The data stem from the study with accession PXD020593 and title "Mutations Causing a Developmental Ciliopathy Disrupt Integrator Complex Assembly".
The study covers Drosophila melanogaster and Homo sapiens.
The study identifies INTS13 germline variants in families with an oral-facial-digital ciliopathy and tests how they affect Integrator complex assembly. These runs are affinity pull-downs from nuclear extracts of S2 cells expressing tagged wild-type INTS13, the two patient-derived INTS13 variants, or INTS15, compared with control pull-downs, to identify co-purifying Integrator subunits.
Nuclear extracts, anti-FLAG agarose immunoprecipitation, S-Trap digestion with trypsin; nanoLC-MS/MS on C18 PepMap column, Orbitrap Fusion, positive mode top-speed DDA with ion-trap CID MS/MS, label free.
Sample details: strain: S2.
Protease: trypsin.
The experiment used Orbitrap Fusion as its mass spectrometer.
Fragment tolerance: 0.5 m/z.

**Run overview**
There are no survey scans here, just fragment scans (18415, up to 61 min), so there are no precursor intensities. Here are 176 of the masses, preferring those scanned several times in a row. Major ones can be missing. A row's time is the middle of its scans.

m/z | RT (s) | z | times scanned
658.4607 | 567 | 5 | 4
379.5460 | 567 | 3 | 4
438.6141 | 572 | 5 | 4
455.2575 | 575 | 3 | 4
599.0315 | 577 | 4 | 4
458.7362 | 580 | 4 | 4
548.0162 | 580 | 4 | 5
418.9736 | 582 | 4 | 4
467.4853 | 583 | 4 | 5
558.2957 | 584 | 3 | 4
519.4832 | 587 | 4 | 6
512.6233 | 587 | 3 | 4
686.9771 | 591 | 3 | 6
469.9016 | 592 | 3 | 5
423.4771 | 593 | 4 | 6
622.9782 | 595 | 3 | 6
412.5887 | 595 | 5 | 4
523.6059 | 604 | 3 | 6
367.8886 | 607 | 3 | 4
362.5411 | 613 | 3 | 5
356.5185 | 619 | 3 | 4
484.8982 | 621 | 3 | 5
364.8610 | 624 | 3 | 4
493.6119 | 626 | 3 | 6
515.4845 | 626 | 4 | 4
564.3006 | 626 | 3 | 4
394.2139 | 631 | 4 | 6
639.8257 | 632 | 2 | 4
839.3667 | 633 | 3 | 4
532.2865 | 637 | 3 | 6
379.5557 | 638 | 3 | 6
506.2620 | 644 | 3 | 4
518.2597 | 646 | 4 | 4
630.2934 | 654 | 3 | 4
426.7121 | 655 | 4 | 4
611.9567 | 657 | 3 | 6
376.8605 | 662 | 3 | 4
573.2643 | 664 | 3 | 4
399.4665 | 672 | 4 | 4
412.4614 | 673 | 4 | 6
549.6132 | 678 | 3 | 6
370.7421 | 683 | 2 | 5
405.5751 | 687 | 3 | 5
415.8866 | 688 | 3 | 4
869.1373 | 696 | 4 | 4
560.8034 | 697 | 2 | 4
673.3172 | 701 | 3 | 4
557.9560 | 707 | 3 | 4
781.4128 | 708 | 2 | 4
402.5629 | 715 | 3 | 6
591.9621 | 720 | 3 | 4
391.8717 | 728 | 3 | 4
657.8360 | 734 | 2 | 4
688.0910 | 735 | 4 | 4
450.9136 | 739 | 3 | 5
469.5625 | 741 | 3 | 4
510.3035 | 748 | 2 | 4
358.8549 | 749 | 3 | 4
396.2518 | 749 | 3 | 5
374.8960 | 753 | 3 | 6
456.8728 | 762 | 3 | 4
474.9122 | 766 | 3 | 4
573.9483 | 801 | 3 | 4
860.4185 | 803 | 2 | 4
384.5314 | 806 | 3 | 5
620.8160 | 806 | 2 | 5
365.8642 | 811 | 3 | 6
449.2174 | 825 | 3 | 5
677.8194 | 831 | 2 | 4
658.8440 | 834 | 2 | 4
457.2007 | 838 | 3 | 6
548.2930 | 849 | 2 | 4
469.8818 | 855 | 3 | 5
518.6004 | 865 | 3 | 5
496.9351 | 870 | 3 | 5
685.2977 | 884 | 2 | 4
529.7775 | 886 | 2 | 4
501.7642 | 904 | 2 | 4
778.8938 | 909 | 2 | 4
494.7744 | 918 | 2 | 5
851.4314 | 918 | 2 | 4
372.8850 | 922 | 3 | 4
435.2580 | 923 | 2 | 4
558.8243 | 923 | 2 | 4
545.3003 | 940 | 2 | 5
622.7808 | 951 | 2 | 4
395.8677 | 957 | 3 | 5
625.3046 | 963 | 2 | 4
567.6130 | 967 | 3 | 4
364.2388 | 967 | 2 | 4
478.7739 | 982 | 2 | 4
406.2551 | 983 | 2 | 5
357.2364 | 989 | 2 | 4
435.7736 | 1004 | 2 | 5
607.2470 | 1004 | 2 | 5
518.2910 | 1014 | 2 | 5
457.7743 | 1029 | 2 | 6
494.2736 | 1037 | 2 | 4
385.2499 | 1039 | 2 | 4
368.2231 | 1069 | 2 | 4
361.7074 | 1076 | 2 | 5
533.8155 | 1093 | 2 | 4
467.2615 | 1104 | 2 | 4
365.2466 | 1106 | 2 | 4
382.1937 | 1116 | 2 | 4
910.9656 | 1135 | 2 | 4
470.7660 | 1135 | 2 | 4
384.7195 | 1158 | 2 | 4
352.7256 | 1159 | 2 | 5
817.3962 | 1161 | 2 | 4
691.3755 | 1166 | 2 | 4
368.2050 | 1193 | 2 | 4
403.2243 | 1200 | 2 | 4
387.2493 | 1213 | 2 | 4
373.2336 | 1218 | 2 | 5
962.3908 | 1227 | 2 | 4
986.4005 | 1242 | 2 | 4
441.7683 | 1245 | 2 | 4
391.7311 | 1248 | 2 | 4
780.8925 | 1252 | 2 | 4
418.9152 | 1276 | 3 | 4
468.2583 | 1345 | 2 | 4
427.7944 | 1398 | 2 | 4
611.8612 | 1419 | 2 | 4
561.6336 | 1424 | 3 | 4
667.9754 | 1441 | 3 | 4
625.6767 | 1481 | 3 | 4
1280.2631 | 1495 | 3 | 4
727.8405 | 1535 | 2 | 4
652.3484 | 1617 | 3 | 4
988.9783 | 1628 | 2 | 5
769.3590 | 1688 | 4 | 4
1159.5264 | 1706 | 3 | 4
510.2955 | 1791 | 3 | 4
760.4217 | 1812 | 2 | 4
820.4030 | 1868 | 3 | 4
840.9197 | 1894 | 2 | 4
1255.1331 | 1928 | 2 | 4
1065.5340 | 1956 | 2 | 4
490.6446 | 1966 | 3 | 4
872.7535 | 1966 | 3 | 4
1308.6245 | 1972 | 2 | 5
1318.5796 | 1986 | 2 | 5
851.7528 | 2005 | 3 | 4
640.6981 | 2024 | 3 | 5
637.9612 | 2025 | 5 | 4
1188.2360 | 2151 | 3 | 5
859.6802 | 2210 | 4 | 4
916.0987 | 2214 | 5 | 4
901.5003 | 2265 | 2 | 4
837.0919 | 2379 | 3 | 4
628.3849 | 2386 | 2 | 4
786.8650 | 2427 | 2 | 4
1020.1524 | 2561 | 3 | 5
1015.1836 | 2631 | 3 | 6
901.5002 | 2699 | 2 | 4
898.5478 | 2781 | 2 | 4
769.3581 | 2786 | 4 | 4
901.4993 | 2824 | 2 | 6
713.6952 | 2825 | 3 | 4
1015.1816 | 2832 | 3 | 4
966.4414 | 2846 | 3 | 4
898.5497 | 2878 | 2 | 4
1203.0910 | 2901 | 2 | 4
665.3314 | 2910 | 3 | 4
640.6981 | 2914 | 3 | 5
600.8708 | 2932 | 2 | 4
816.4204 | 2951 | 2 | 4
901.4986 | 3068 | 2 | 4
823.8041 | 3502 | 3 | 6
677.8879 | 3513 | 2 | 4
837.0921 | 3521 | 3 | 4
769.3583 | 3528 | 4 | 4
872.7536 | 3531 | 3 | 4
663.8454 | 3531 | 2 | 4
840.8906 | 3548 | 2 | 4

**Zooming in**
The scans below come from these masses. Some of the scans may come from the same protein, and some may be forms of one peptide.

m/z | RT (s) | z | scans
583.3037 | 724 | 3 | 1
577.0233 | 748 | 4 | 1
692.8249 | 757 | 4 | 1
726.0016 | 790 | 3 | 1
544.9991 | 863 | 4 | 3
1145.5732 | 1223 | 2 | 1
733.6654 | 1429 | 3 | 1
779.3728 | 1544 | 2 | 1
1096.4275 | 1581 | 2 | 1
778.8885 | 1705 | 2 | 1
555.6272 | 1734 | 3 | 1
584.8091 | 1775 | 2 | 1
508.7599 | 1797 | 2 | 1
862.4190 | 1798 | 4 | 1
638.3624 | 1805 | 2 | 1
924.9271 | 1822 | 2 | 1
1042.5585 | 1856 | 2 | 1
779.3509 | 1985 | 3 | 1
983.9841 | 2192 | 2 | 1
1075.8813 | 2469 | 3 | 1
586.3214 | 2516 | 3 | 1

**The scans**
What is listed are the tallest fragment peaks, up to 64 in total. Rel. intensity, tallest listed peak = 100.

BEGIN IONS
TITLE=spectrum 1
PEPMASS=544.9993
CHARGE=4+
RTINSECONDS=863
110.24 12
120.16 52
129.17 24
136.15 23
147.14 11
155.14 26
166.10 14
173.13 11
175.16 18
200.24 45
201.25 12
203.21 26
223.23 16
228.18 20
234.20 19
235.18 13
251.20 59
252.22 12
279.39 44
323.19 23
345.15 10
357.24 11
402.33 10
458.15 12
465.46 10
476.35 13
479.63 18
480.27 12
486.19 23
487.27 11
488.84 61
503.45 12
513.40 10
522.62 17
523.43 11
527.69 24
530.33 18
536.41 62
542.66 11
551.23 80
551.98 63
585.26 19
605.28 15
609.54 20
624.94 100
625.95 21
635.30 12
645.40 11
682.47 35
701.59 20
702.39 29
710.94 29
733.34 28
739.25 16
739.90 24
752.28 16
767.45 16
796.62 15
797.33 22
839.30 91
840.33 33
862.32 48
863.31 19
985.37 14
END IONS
Explained peaks:
y10++: 624.94
y9++: 551.23
imm. F: 120.16
y11++: 682.47
y12++: 710.94
imm. Y: 136.15
b4+: 486.19
b3+: 323.19
b8-NH3+ or y14++: 797.33
b5+: 585.26
y4+: 530.33
y1+: 175.16
y13++ or b7-H2O+: 739.25
imm. H: 110.24
y5+: 645.40
b9++: 465.46
y3+: 402.33
Top hit: ANHYVN[Deamidated]GGDFGNREDQINR (prob. 85%); alternatively something else (prob. 15%)
Protein: Large ribosomal subunit protein uL30 (RpL7, P32100)

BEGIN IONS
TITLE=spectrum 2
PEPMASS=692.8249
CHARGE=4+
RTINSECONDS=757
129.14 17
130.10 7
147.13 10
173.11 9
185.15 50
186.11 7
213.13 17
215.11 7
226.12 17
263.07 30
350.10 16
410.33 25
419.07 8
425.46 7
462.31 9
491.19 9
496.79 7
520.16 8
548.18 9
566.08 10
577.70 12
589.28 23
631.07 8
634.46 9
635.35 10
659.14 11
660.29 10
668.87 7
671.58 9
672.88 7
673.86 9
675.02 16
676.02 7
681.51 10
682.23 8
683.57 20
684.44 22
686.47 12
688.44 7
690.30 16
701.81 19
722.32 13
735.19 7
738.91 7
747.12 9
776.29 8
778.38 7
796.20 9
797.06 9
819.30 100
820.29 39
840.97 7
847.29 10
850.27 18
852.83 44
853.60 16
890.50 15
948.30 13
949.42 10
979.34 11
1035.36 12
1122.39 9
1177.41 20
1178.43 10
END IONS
Explained peaks:
y20+++: 819.30
a2+: 185.15
y21+++: 852.83
y10++: 589.28
y10+: 1177.41
y12++: 701.81
y7+: 850.27
b2+: 213.13
b6-H2O+: 690.30
y22+++: 890.50
y8+: 979.34
y1+: 147.13
y10+ isotope: 1178.43
b13++: 796.20
y4+: 491.19
y6+: 735.19
prec-H2O++++: 688.44
Top hit: VLTWAHYHKDDPQPTEDDESKEK (prob. 99%)
Protein: GEO01111p1 (SkpA, O77430)

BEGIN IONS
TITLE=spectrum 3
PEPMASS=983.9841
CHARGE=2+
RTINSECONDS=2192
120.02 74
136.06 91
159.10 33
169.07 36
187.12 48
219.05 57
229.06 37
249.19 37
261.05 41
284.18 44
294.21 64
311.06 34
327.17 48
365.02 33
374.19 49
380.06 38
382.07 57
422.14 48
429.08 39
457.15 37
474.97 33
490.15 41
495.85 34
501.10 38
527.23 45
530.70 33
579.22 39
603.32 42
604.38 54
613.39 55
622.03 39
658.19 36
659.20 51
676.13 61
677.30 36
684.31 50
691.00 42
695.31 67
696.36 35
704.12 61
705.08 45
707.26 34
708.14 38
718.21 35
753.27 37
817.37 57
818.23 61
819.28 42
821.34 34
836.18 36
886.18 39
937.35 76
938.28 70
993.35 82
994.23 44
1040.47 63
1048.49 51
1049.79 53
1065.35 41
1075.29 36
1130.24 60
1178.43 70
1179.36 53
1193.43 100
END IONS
Explained peaks:
imm. Y: 136.06
y8+: 937.35
imm. F: 120.02
y10+: 1178.43
y2+: 294.21
b5+: 676.13
b3+: 382.07
b2+: 219.05
y10+ isotope: 1179.36
y9+: 1065.35
y5+: 579.22
b5-H2O+: 658.19
y7+: 836.18
b5+ isotope: 677.30
y6+: 707.26
Top hit: SMYFFLLQTEQGDIFK (prob. 99%)
Protein: Splicing factor 3B subunit 3 (Sf3b3, Q9W0M7)

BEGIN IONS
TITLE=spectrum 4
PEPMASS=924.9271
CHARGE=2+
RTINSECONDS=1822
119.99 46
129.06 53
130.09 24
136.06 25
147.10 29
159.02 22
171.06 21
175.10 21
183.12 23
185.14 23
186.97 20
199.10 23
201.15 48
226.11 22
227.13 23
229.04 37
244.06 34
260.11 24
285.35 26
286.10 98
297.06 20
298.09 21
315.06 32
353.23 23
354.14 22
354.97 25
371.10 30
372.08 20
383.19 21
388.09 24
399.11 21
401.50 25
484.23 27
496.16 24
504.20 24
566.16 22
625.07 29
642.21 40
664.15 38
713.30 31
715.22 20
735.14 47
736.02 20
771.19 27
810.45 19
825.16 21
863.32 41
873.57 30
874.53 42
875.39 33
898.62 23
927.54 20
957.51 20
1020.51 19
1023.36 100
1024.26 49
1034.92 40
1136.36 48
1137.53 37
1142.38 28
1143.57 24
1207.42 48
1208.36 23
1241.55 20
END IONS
Explained peaks:
y8+: 1023.36
b3+: 286.10
y1-H2O+: 129.06
y8+ isotope: 1024.26
y10+: 1207.42
y9+: 1136.36
a2+: 201.15
y6+: 735.14
y7+: 863.32
b6+: 642.21
y5+: 664.15
b2+: 229.04
y9+ isotope: 1137.53
b7+: 713.30
y1+: 147.10
y4+: 504.20
b5-NH3+: 496.16
y2+: 260.11
y10+ isotope: 1208.36
b4+: 399.11
y6+ isotope: 736.02
Top hit: DLGLNEALC[Carbamidomethyl]QAC[Carbamidomethyl]DELK (prob. 99%)
Protein: ATP-dependent RNA helicase DDX47 (pths, Q9VIF6)

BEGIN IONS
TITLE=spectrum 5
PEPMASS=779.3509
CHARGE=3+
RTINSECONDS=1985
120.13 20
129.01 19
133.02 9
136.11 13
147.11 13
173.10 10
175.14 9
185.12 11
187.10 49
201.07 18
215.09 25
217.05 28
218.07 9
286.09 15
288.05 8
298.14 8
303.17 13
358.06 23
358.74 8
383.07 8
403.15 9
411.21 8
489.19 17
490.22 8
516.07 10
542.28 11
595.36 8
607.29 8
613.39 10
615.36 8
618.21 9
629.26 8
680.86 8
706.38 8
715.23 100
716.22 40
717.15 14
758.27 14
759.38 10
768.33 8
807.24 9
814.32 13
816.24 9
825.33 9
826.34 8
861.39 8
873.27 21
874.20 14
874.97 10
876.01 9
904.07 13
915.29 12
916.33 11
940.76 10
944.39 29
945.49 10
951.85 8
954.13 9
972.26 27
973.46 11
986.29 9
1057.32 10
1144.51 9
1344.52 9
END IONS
Explained peaks:
y6+: 715.23
y6+ isotope: 716.22
b2+: 217.05
y9+: 972.26
y6++: 358.06
y4+: 489.19
y2-NH3+: 286.09
b7+: 758.27
y2+: 303.17
y7+: 814.32
y8+: 915.29
b5+: 516.07
y1+: 175.14
y5+: 618.21
y4+ isotope: 490.22
a8+: 861.39
Top hit: SEMPAEIMC[Carbamidomethyl]MALGTVPEGEQR (prob. 99%)
Protein: Splicing factor 3B subunit 3 (Sf3b3, Q9W0M7)

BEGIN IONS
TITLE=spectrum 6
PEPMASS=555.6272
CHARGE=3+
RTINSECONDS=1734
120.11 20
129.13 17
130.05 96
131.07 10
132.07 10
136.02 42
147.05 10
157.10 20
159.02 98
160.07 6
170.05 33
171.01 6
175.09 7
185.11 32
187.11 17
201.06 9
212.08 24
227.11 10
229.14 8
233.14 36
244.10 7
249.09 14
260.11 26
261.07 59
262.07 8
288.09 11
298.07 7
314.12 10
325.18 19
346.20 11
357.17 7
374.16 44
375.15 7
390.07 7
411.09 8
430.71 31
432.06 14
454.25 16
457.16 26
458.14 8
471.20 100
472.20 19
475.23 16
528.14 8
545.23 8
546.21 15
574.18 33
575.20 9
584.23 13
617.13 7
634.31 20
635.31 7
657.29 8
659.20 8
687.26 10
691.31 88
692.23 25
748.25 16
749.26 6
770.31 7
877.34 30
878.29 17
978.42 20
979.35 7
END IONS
Explained peaks:
y4+: 471.20
imm. W: 159.02
y1-NH3+: 130.05
y6+: 691.31
y3+: 374.16
imm. Y: 136.02
b5+: 574.18
b2+: 185.11
y7+: 877.34
y2+: 260.11
y6+ isotope: 692.23
y5+: 634.31
a2+: 157.10
y8+: 978.42
y4+ isotope: 472.20
y7+ isotope: 878.29
y1-H2O+: 129.13
y9++ or a5+: 546.21
y6++: 346.20
y1+: 147.05
b3+: 314.12
b6+: 687.26
b5+ isotope: 575.20
b4+: 411.09
y3-NH3+: 357.17
y3+ isotope: 375.15
y5+ isotope: 635.31
b7-H2O+: 770.31
y8+ isotope: 979.35
Top hit: IAEPYITWGYPNLK (prob. 99%)
Protein: Large ribosomal subunit protein uL30 (RpL7, P32100)

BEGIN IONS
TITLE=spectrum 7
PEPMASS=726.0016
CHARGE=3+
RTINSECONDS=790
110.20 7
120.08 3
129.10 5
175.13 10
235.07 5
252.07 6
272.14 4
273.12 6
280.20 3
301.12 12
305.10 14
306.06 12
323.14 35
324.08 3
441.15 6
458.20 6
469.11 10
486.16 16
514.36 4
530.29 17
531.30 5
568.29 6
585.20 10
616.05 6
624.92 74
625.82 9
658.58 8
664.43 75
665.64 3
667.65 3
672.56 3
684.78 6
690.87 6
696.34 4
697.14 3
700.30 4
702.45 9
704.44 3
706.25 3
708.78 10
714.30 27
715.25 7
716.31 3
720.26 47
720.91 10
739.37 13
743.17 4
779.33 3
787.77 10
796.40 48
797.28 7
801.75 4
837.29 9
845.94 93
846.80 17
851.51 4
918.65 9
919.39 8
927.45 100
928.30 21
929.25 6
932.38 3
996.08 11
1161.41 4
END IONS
Compared with scan 1, this peptide measures about 0.99 Da lighter. The peaks in common include scan 1's b3+, b4+, b5+, y1+, y4+ and y10++.
Explained peaks:
y16++: 927.45
y15++: 845.94
y17+++: 664.43
y10++: 624.92
y14++: 796.40
prec-H2O+++: 720.26
b3+: 323.14
y4+: 530.29
b4+: 486.16
b3-H2O+: 305.10
y13++ or b7-NH3+: 739.37
y17++: 996.08
b4-NH3+: 469.11
b5+: 585.20
y1+: 175.13
y17-H2O+++ or y17-NH3+++: 658.58
a4+: 458.20
b5-NH3+: 568.29
y4+ isotope: 531.30
y2-NH3+: 272.14
imm. F: 120.08
Top hit: ANHYVNGGDFGNREDQINR (prob. 90%)
Protein: Large ribosomal subunit protein uL30 (RpL7, P32100)

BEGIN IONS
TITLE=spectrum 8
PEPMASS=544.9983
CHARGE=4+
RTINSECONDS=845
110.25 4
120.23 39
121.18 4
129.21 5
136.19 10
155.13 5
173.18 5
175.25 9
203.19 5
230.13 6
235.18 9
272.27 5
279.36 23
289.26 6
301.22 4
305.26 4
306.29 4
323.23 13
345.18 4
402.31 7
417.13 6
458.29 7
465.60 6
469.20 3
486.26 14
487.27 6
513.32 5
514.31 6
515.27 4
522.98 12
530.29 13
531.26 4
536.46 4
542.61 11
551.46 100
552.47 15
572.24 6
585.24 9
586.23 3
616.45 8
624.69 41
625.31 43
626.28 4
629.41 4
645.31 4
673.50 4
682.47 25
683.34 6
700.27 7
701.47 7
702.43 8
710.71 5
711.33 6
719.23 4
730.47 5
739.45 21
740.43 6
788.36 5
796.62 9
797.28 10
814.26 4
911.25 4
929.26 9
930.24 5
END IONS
The same precursor as scan 1 and at about the same time. Shared peaks include scan 1's b4+, b5+, y1+, y3+, y4+, y5+, y9++ and y11++.
Explained peaks:
y9++: 551.46
y10++ or b12++: 624.69
imm. F: 120.23
y11++: 682.47
y13++: 739.45
b4+: 486.26
b3+ or y5++: 323.23
y4+: 530.29
y8++: 522.98
imm. Y: 136.19
y14++ or b8-NH3+: 797.28
y1+: 175.25
b5+: 585.24
b9+: 929.26
y3+: 402.31
b6+: 700.27
y2+: 289.26
b4+ isotope: 487.27
y4-NH3+: 513.32
b9+ isotope: 930.24
y4+ isotope: 531.26
y5+: 645.31
b4-NH3+: 469.20
b5+ isotope: 586.23
Top hit: ANHYVN[Deamidated]GGDFGNREDQINR (prob. 98%)
Protein: Large ribosomal subunit protein uL30 (RpL7, P32100)

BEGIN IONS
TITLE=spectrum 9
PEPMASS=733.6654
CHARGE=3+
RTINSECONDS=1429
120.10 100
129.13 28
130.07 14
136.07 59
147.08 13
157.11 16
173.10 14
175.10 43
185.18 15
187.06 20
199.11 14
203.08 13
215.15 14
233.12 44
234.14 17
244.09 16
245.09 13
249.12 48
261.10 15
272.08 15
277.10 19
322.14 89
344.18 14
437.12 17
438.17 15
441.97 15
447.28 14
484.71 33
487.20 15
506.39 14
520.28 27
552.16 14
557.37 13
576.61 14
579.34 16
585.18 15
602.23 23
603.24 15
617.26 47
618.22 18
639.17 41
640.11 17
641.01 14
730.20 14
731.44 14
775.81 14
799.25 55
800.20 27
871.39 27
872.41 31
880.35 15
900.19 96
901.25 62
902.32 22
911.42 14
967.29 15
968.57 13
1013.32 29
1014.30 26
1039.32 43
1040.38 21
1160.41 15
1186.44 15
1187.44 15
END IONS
Explained peaks:
imm. F: 120.10
y7+: 900.19
y2+: 322.14
y7+ isotope: 901.25
imm. Y: 136.07
y6+: 799.25
a2+: 249.12
b10+: 1039.32
y1+: 175.10
y5+: 639.17
b9++: 484.71
y8+: 1013.32
y6+ isotope: 800.20
b8+: 871.39
b10++: 520.28
b5+: 602.23
b10+ isotope: 1040.38
b2+: 277.10
y3+: 437.12
y5+ isotope: 640.11
y9+: 1160.41
a4+: 487.20
b11+: 1186.44
y16++: 911.42
y4+: 552.16
Top hit: YITHSPN[Deamidated]GPAFLTC[Carbamidomethyl]SDDFR (prob. 85%); alternatively something else (prob. 15%)
Protein: Cleavage stimulation factor subunit 1 (CstF50, Q9V9V0)

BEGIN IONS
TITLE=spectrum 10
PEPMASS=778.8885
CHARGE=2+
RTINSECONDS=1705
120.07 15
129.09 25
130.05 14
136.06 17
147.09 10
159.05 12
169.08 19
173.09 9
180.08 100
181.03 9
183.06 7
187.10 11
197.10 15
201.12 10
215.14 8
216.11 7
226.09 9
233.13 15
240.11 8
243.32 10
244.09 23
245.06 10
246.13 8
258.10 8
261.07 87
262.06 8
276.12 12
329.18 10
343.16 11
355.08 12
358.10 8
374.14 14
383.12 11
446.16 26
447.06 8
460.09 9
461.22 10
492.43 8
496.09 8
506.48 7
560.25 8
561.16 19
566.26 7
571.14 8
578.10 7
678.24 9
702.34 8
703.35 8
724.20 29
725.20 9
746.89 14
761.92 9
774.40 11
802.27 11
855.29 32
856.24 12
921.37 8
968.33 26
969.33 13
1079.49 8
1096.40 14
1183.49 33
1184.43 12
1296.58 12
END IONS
Explained peaks:
b2+: 261.07
y10+: 1183.49
y7+: 855.29
y6+: 724.20
y4+: 446.16
y8+: 968.33
y1-H2O+: 129.09
y5+: 561.16
imm. Y: 136.06
a2+: 233.13
y9+: 1096.40
b3+: 374.14
y8+ isotope: 969.33
y11+: 1296.58
y10+ isotope: 1184.43
y7+ isotope: 856.24
y2+: 276.12
y1+: 147.09
b4+: 461.22
y6+ isotope: 725.20
y4+ isotope: 447.06
b5-H2O+: 571.14
y2-H2O+: 258.10
b6+: 702.34
Top hit: LM[Oxidation]ISQLMYDGLEK (prob. 99%)
Protein: Cleavage stimulation factor subunit 1 (CstF50, Q9V9V0)

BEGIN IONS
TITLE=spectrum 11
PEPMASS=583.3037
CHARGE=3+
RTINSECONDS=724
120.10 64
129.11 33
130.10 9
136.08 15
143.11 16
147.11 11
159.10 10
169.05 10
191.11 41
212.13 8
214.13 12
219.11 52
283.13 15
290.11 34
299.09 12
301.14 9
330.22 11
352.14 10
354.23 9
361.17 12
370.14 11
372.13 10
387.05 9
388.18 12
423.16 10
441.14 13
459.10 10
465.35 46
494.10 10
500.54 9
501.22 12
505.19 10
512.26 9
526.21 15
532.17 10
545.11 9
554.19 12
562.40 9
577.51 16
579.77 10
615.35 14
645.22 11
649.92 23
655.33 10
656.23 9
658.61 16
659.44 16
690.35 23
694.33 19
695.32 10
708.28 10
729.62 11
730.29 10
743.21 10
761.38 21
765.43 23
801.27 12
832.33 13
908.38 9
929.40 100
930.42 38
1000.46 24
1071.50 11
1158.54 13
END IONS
Explained peaks:
y10+: 929.40
imm. F: 120.10
b2+: 219.11
y10++: 465.35
a2+: 191.11
y10+ isotope: 930.42
b3+: 290.11
y1-H2O+: 129.11
y11+: 1000.46
y7+: 690.35
y18++: 765.43
y8+: 761.38
y16++: 694.33
y14++ or y6-H2O+: 615.35
y13+: 1158.54
y9+: 832.33
b6-H2O+ or y11++: 501.22
b4+: 361.17
y12+: 1071.50
y1+: 147.11
b9-H2O+ or y17++: 730.29
y13++: 579.77
y4+: 505.19
b12++: 494.10
Top hit: FAAAASASAAPAAGGATEKK (prob. 99%)
Protein: Large ribosomal subunit protein uL10 (RpLP0, P19889)

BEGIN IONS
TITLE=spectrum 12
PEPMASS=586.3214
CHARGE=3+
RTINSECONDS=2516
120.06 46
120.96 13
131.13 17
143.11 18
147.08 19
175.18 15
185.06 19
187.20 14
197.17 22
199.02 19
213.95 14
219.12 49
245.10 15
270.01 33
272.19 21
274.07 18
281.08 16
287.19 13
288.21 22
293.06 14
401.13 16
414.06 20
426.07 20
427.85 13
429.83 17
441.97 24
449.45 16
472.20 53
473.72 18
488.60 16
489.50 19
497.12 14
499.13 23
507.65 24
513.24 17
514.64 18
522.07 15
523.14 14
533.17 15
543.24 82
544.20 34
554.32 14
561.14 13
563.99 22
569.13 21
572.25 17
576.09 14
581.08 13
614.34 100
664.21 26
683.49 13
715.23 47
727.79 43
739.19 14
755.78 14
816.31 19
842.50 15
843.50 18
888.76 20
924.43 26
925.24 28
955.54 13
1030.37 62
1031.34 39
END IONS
Explained peaks:
y6+: 614.34
y5+: 543.24
b9+: 1030.37
y4+: 472.20
b6+: 715.23
a1+: 120.06
b9+ isotope: 1031.34
y5+ isotope: 544.20
y2-H2O+: 270.01
y2+: 288.21
y5++: 272.19
b10++ or a5+: 572.25
y3+: 401.13
y1+: 175.18
b2+: 245.10
y10++: 522.07
y8+: 842.50
Top hit: M[Oxidation]PLELDLSDLAAAILR (prob. 99%)
Protein: Msr-110, isoform C (Msr-110, Q8IQ63)

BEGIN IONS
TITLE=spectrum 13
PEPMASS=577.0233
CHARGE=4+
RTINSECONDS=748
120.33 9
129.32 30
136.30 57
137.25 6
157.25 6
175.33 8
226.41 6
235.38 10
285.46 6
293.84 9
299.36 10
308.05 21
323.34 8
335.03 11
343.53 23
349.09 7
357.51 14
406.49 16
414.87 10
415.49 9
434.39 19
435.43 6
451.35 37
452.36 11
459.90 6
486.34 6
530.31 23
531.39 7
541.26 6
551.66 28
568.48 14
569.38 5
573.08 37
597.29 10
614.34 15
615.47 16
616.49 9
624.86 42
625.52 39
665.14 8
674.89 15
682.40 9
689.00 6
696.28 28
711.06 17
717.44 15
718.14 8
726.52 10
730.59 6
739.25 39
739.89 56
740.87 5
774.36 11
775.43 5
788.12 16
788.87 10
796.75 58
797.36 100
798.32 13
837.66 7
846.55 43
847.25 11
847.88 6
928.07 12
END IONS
Compared with scan 1, this peptide measures about 128.10 Da heavier. The peaks in common include that scan's y1+, y4+, y10++, y11++ and y12++. Moved by the same mass: scan 1's b3+ to 451.35 (b4+ here), b4+ to 614.34 (b5+ here).
Explained peaks:
y14++: 796.75
imm. Y: 136.30
y15++: 846.55
y10++: 624.86
y13++: 739.25
b4+: 451.35
b6-NH3+: 696.28
y4+: 530.31
y12++: 711.06
b5+: 614.34
b6++: 357.51
y16++: 928.07
y6+: 774.36
b4+ isotope: 452.36
b5-NH3+: 597.29
y19+++: 726.52
b7++: 414.87
imm. F: 120.33
y11++: 682.40
y1+: 175.33
y5++: 323.34
y4+ isotope: 531.39
y13-H2O++: 730.59
b4++: 226.41
y1-H2O+: 157.25
y6+ isotope: 775.43
Top hit: KANHYVN[Deamidated]GGDFGNREDQINR (prob. 90%)
Protein: Large ribosomal subunit protein uL30 (RpL7, P32100)

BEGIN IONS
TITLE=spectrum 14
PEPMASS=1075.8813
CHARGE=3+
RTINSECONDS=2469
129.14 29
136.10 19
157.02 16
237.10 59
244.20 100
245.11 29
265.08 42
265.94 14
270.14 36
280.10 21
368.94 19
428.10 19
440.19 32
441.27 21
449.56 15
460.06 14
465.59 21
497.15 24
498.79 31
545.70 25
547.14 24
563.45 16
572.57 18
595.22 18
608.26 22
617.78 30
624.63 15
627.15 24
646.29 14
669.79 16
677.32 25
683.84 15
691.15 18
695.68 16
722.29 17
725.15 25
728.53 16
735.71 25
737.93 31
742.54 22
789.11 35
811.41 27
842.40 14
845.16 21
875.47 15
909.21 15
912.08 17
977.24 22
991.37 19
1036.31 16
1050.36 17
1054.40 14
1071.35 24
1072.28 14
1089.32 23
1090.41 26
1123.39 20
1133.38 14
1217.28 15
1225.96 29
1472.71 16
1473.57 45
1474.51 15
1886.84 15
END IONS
Explained peaks: no ion series assigned
Top hit: unassigned

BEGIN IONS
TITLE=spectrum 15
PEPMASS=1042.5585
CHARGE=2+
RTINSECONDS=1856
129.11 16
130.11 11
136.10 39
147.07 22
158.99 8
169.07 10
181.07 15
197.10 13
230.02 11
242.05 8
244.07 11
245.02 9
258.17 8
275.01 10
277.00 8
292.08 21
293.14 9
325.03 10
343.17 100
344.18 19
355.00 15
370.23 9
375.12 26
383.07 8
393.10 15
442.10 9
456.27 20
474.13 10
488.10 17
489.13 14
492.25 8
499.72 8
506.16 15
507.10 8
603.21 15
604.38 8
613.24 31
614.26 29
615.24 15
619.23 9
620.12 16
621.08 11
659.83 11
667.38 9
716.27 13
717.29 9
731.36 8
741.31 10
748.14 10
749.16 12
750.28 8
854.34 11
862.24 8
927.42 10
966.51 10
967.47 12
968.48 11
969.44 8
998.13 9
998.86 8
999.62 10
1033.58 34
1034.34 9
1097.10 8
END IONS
Explained peaks:
y3+: 343.17
prec-H2O++: 1033.58
b3-H2O+: 375.12
y1+: 147.07
b2+: 292.08
y4+: 456.27
y1-H2O+: 129.11
b5-H2O+ or y5+: 603.21
b3+: 393.10
y6+: 716.27
b6+: 749.16
y8+: 966.51
b2-NH3+: 275.01
b4-H2O+: 474.13
b7+: 862.24
b4+: 492.25
b6-H2O+: 731.36
Top hit: YQTVEQLQQSYLFIPVK (prob. 99%)
Protein: ATP-dependent RNA helicase DDX47 (pths, Q9VIF6)

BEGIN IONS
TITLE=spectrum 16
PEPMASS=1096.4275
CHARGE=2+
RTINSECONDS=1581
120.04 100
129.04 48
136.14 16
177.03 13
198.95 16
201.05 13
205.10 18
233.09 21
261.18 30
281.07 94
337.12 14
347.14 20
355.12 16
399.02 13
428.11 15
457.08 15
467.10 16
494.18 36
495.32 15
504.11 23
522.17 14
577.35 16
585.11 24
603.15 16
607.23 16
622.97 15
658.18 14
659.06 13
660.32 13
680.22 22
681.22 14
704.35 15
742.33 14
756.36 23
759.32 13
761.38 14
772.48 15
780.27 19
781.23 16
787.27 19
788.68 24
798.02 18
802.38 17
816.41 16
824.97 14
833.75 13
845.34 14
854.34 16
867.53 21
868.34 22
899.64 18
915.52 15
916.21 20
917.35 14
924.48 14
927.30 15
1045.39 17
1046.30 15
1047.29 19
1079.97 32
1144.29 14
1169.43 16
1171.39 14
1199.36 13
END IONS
Explained peaks:
imm. F: 120.04
y2+: 281.07
b8+: 916.21
b7+: 787.27
y7+: 802.38
b9+: 1045.39
b3+: 355.12
y8+: 917.35
b3-H2O+: 337.12
b6+: 658.18
a7+: 759.32
Top hit: KPESESEEEDDDM[Oxidation]GFGLFD (prob. 99%)
Protein: Large ribosomal subunit protein uL10 (RpLP0, P19889)

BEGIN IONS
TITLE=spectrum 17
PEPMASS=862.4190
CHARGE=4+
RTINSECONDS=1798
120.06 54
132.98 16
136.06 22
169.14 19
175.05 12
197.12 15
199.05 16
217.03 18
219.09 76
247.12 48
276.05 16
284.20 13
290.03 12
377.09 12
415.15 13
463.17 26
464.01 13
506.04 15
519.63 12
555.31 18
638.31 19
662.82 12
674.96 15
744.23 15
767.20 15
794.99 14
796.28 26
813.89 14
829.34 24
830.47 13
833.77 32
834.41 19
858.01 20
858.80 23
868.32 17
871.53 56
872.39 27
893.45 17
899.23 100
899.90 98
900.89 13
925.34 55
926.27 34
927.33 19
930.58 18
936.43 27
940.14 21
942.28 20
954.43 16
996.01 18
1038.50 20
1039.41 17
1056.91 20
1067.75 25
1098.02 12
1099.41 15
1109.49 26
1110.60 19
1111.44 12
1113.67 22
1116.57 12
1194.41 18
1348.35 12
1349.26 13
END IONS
Explained peaks:
y24+++: 899.23
a2+: 219.09
y16++: 871.53
y8+: 925.34
imm. F: 120.06
b2+: 247.12
y8+ isotope: 926.27
y22+++: 833.77
y10+: 1109.49
y21+++: 796.28
b4+: 463.17
y28+++: 1067.75
imm. Y: 136.06
y20++: 1113.67
y17++: 940.14
prec-H2O++++: 858.01
y9+: 1038.50
y19++: 1056.91
y25+++: 942.28
y10+ isotope: 1110.60
y5+: 638.31
y10++: 555.31
y9+ isotope: 1039.41
y7+: 868.32
y15-H2O++: 813.89
y1+: 175.05
y24++: 1348.35
Top hit: VFTDC[Carbamidomethyl]EPVLC[Carbamidomethyl]LSFHPTGDYVAIGTEHNVLR (prob. 99%)
Protein: Cleavage stimulation factor subunit 1 (CstF50, Q9V9V0)

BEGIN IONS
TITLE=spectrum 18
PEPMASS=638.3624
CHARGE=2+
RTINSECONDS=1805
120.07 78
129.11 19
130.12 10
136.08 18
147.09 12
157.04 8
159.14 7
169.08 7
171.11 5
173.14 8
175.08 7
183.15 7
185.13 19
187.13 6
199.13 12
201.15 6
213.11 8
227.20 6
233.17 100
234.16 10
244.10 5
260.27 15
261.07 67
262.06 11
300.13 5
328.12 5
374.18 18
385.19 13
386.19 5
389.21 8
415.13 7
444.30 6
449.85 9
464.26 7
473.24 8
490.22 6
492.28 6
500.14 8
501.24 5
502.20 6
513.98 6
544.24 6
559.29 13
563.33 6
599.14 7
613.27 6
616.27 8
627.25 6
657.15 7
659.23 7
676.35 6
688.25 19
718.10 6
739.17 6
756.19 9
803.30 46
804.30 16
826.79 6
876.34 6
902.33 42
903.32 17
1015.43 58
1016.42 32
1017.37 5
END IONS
Explained peaks:
a2+: 233.17
b2+: 261.07
y9+: 1015.43
y7+: 803.30
y8+: 902.33
y1-H2O+: 129.11
y6+: 688.25
b3+: 374.18
y8+ isotope: 903.32
y7+ isotope: 804.30
y2+: 260.27
y5+: 559.29
y1+: 147.09
b7-H2O+: 756.19
y3+: 389.21
b4+: 473.24
y4+: 502.20
Top hit: FLLVDEGLELK (prob. 99%)
Protein: Probable RNA 3'-terminal phosphate cyclase-like protein (Rtc1, P56175)

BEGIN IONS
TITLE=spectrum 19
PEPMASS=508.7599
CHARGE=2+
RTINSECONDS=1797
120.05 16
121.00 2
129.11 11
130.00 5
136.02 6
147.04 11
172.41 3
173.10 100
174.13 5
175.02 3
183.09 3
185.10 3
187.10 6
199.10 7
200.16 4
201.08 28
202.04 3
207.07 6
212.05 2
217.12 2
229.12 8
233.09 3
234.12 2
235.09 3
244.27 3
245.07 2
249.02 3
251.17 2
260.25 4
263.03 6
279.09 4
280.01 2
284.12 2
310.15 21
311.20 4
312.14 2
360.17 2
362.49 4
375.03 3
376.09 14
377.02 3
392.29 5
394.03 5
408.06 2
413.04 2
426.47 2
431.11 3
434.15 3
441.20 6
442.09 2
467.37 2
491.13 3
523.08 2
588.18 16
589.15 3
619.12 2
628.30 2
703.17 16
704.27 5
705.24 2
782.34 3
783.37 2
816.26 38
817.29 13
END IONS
Explained peaks:
a2+: 173.10
y6+: 816.26
b2+: 201.08
y2+: 310.15
y5+: 703.17
imm. F: 120.05
y4+: 588.18
y6+ isotope: 817.29
y1-H2O+: 129.11
y1+: 147.04
imm. Y: 136.02
y3+: 441.20
y5+ isotope: 704.27
b2-H2O+: 183.09
y4+ isotope: 589.15
y3+ isotope: 442.09
Top hit: SLLDFMYK (prob. 99%)
Protein: Sex determination protein fruitless (fru, Q8IN81)

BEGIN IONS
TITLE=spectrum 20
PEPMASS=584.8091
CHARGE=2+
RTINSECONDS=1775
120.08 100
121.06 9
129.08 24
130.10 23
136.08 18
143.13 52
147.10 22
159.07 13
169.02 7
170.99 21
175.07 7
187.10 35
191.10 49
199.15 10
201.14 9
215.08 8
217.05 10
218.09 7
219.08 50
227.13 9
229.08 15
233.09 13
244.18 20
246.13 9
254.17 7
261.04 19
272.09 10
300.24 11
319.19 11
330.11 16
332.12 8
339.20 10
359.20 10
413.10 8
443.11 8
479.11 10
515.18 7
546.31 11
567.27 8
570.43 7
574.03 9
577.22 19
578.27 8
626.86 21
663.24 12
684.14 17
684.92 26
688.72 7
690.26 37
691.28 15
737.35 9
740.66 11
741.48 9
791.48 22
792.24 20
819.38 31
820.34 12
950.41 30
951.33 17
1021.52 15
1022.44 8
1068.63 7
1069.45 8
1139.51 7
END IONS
Explained peaks:
b2+: 219.08
a2+: 191.10
y6+: 690.26
y7+: 819.38
y8+: 950.41
y1-H2O+: 129.08
y1+: 147.10
y5+: 577.22
y8+ isotope: 951.33
y9+: 1021.52
y6+ isotope: 691.28
y2-NH3+: 229.08
y7+ isotope: 820.34
y3+: 359.20
b4+: 479.11
y2+: 246.13
y5+ isotope: 578.27
b3-H2O+: 332.12
b9+: 1022.44
Top hit: FAMELSMLVK (prob. 99%)
Protein: Cleavage stimulation factor subunit 1 (CstF50, Q9V9V0)

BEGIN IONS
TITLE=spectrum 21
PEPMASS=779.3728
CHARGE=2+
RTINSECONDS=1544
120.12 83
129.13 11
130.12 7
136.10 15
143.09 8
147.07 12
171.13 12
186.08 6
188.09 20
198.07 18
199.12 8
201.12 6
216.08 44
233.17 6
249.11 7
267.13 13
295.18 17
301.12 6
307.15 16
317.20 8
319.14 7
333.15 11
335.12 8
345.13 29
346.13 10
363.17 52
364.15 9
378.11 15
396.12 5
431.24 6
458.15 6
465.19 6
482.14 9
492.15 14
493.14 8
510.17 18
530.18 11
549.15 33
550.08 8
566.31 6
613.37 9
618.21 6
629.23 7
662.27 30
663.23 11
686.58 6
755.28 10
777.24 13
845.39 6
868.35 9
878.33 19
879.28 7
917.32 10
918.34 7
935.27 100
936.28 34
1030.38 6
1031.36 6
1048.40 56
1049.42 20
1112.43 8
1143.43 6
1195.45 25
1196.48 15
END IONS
Explained peaks:
y9+: 935.27
imm. F: 120.12
y10+: 1048.40
b3+: 363.17
b2+: 216.08
y9+ isotope: 936.28
y5+: 549.15
y6+: 662.27
b3-H2O+: 345.13
y11+: 1195.45
a2+: 188.09
y8+: 878.33
b2-H2O+: 198.07
b4+: 510.17
y2+: 307.15
y3+: 378.11
y11+ isotope: 1196.48
y4+ or b4-H2O+: 492.15
y7+: 777.24
y1+: 147.07
y1-H2O+: 129.13
y9-H2O+: 917.32
a8+: 868.35
b3+ isotope: 364.15
a4+: 482.14
a3+: 335.12
y5+ isotope: 550.08
y10-NH3+: 1031.36
y10-H2O+: 1030.38
Top hit: NTFFLGTDIGNAC[Carbamidomethyl]K (prob. 99%)
Protein: Cytokine-like nuclear factor N-PAC (Ndf, M9MRG2)

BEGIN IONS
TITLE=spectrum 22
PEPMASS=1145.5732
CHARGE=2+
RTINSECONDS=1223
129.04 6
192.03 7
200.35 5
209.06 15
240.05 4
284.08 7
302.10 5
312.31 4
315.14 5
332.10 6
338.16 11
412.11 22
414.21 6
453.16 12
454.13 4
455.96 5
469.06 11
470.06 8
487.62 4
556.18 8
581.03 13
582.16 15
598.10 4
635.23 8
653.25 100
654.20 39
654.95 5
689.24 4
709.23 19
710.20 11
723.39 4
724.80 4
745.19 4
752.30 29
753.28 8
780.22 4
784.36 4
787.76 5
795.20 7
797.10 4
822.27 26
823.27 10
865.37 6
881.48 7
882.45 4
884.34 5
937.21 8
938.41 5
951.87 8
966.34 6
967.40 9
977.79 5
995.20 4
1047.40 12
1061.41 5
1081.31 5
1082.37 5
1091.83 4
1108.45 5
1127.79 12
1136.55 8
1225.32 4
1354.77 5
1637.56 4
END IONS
Explained peaks: no ion series assigned
Top hit: unassigned

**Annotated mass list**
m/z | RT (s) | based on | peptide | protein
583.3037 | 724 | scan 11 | FAAAASASAAPAAGGATEKK | RpLP0
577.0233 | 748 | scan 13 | KANHYVN[Deamidated]GGDFGNREDQINR | RpL7
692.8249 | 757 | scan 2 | VLTWAHYHKDDPQPTEDDESKEK | SkpA
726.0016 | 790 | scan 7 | ANHYVNGGDFGNREDQINR | RpL7
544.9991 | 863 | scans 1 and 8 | ANHYVN[Deamidated]GGDFGNREDQINR | RpL7
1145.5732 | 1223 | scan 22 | unlabelled | -
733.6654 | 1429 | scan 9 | YITHSPN[Deamidated]GPAFLTC[Carbamidomethyl]SDDFR | CstF50
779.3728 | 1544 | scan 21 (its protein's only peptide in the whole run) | NTFFLGTDIGNAC[Carbamidomethyl]K | Ndf (rests on one peptide)
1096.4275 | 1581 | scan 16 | KPESESEEEDDDM[Oxidation]GFGLFD | RpLP0
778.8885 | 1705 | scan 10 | LM[Oxidation]ISQLMYDGLEK | CstF50
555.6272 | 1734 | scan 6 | IAEPYITWGYPNLK | RpL7
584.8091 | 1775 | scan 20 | FAMELSMLVK | CstF50
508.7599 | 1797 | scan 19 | SLLDFMYK | fru
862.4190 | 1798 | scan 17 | VFTDC[Carbamidomethyl]EPVLC[Carbamidomethyl]LSFHPTGDYVAIGTEHNVLR | CstF50
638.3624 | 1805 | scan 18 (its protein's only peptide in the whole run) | FLLVDEGLELK | Rtc1 (rests on one peptide)
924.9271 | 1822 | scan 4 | DLGLNEALC[Carbamidomethyl]QAC[Carbamidomethyl]DELK | pths
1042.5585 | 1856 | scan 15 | YQTVEQLQQSYLFIPVK | pths
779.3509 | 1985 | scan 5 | SEMPAEIMC[Carbamidomethyl]MALGTVPEGEQR | Sf3b3
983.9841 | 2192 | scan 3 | SMYFFLLQTEQGDIFK | Sf3b3
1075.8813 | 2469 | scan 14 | unlabelled | -
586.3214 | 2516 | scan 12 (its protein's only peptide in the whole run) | M[Oxidation]PLELDLSDLAAAILR | Msr-110 (rests on one peptide)

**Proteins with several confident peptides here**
- Scans 1, 6, 7, 8 and 13: 3 peptides of Large ribosomal subunit protein uL30 (RpL7, P32100). These scans cover residues 138-151 and 227-246 of its 252 residues.
- Scans 3 and 5: 2 peptides of Splicing factor 3B subunit 3 (Sf3b3, Q9W0M7). These scans cover residues 297-312 and 581-601 of its 1227 residues.
- Scans 4 and 15: 2 peptides of ATP-dependent RNA helicase DDX47 (pths, Q9VIF6). These scans cover residues 65-80 and 269-285 of its 507 residues.
- Scans 9, 10, 17 and 20: 4 peptides of Cleavage stimulation factor subunit 1 (CstF50, Q9V9V0). These scans cover residues 21-43, 206-235 and 395-413 of its 424 residues.
- Scans 11 and 16: 2 peptides of Large ribosomal subunit protein uL10 (RpLP0, P19889). These scans cover residues 275-294 and 299-317 of its 317 residues.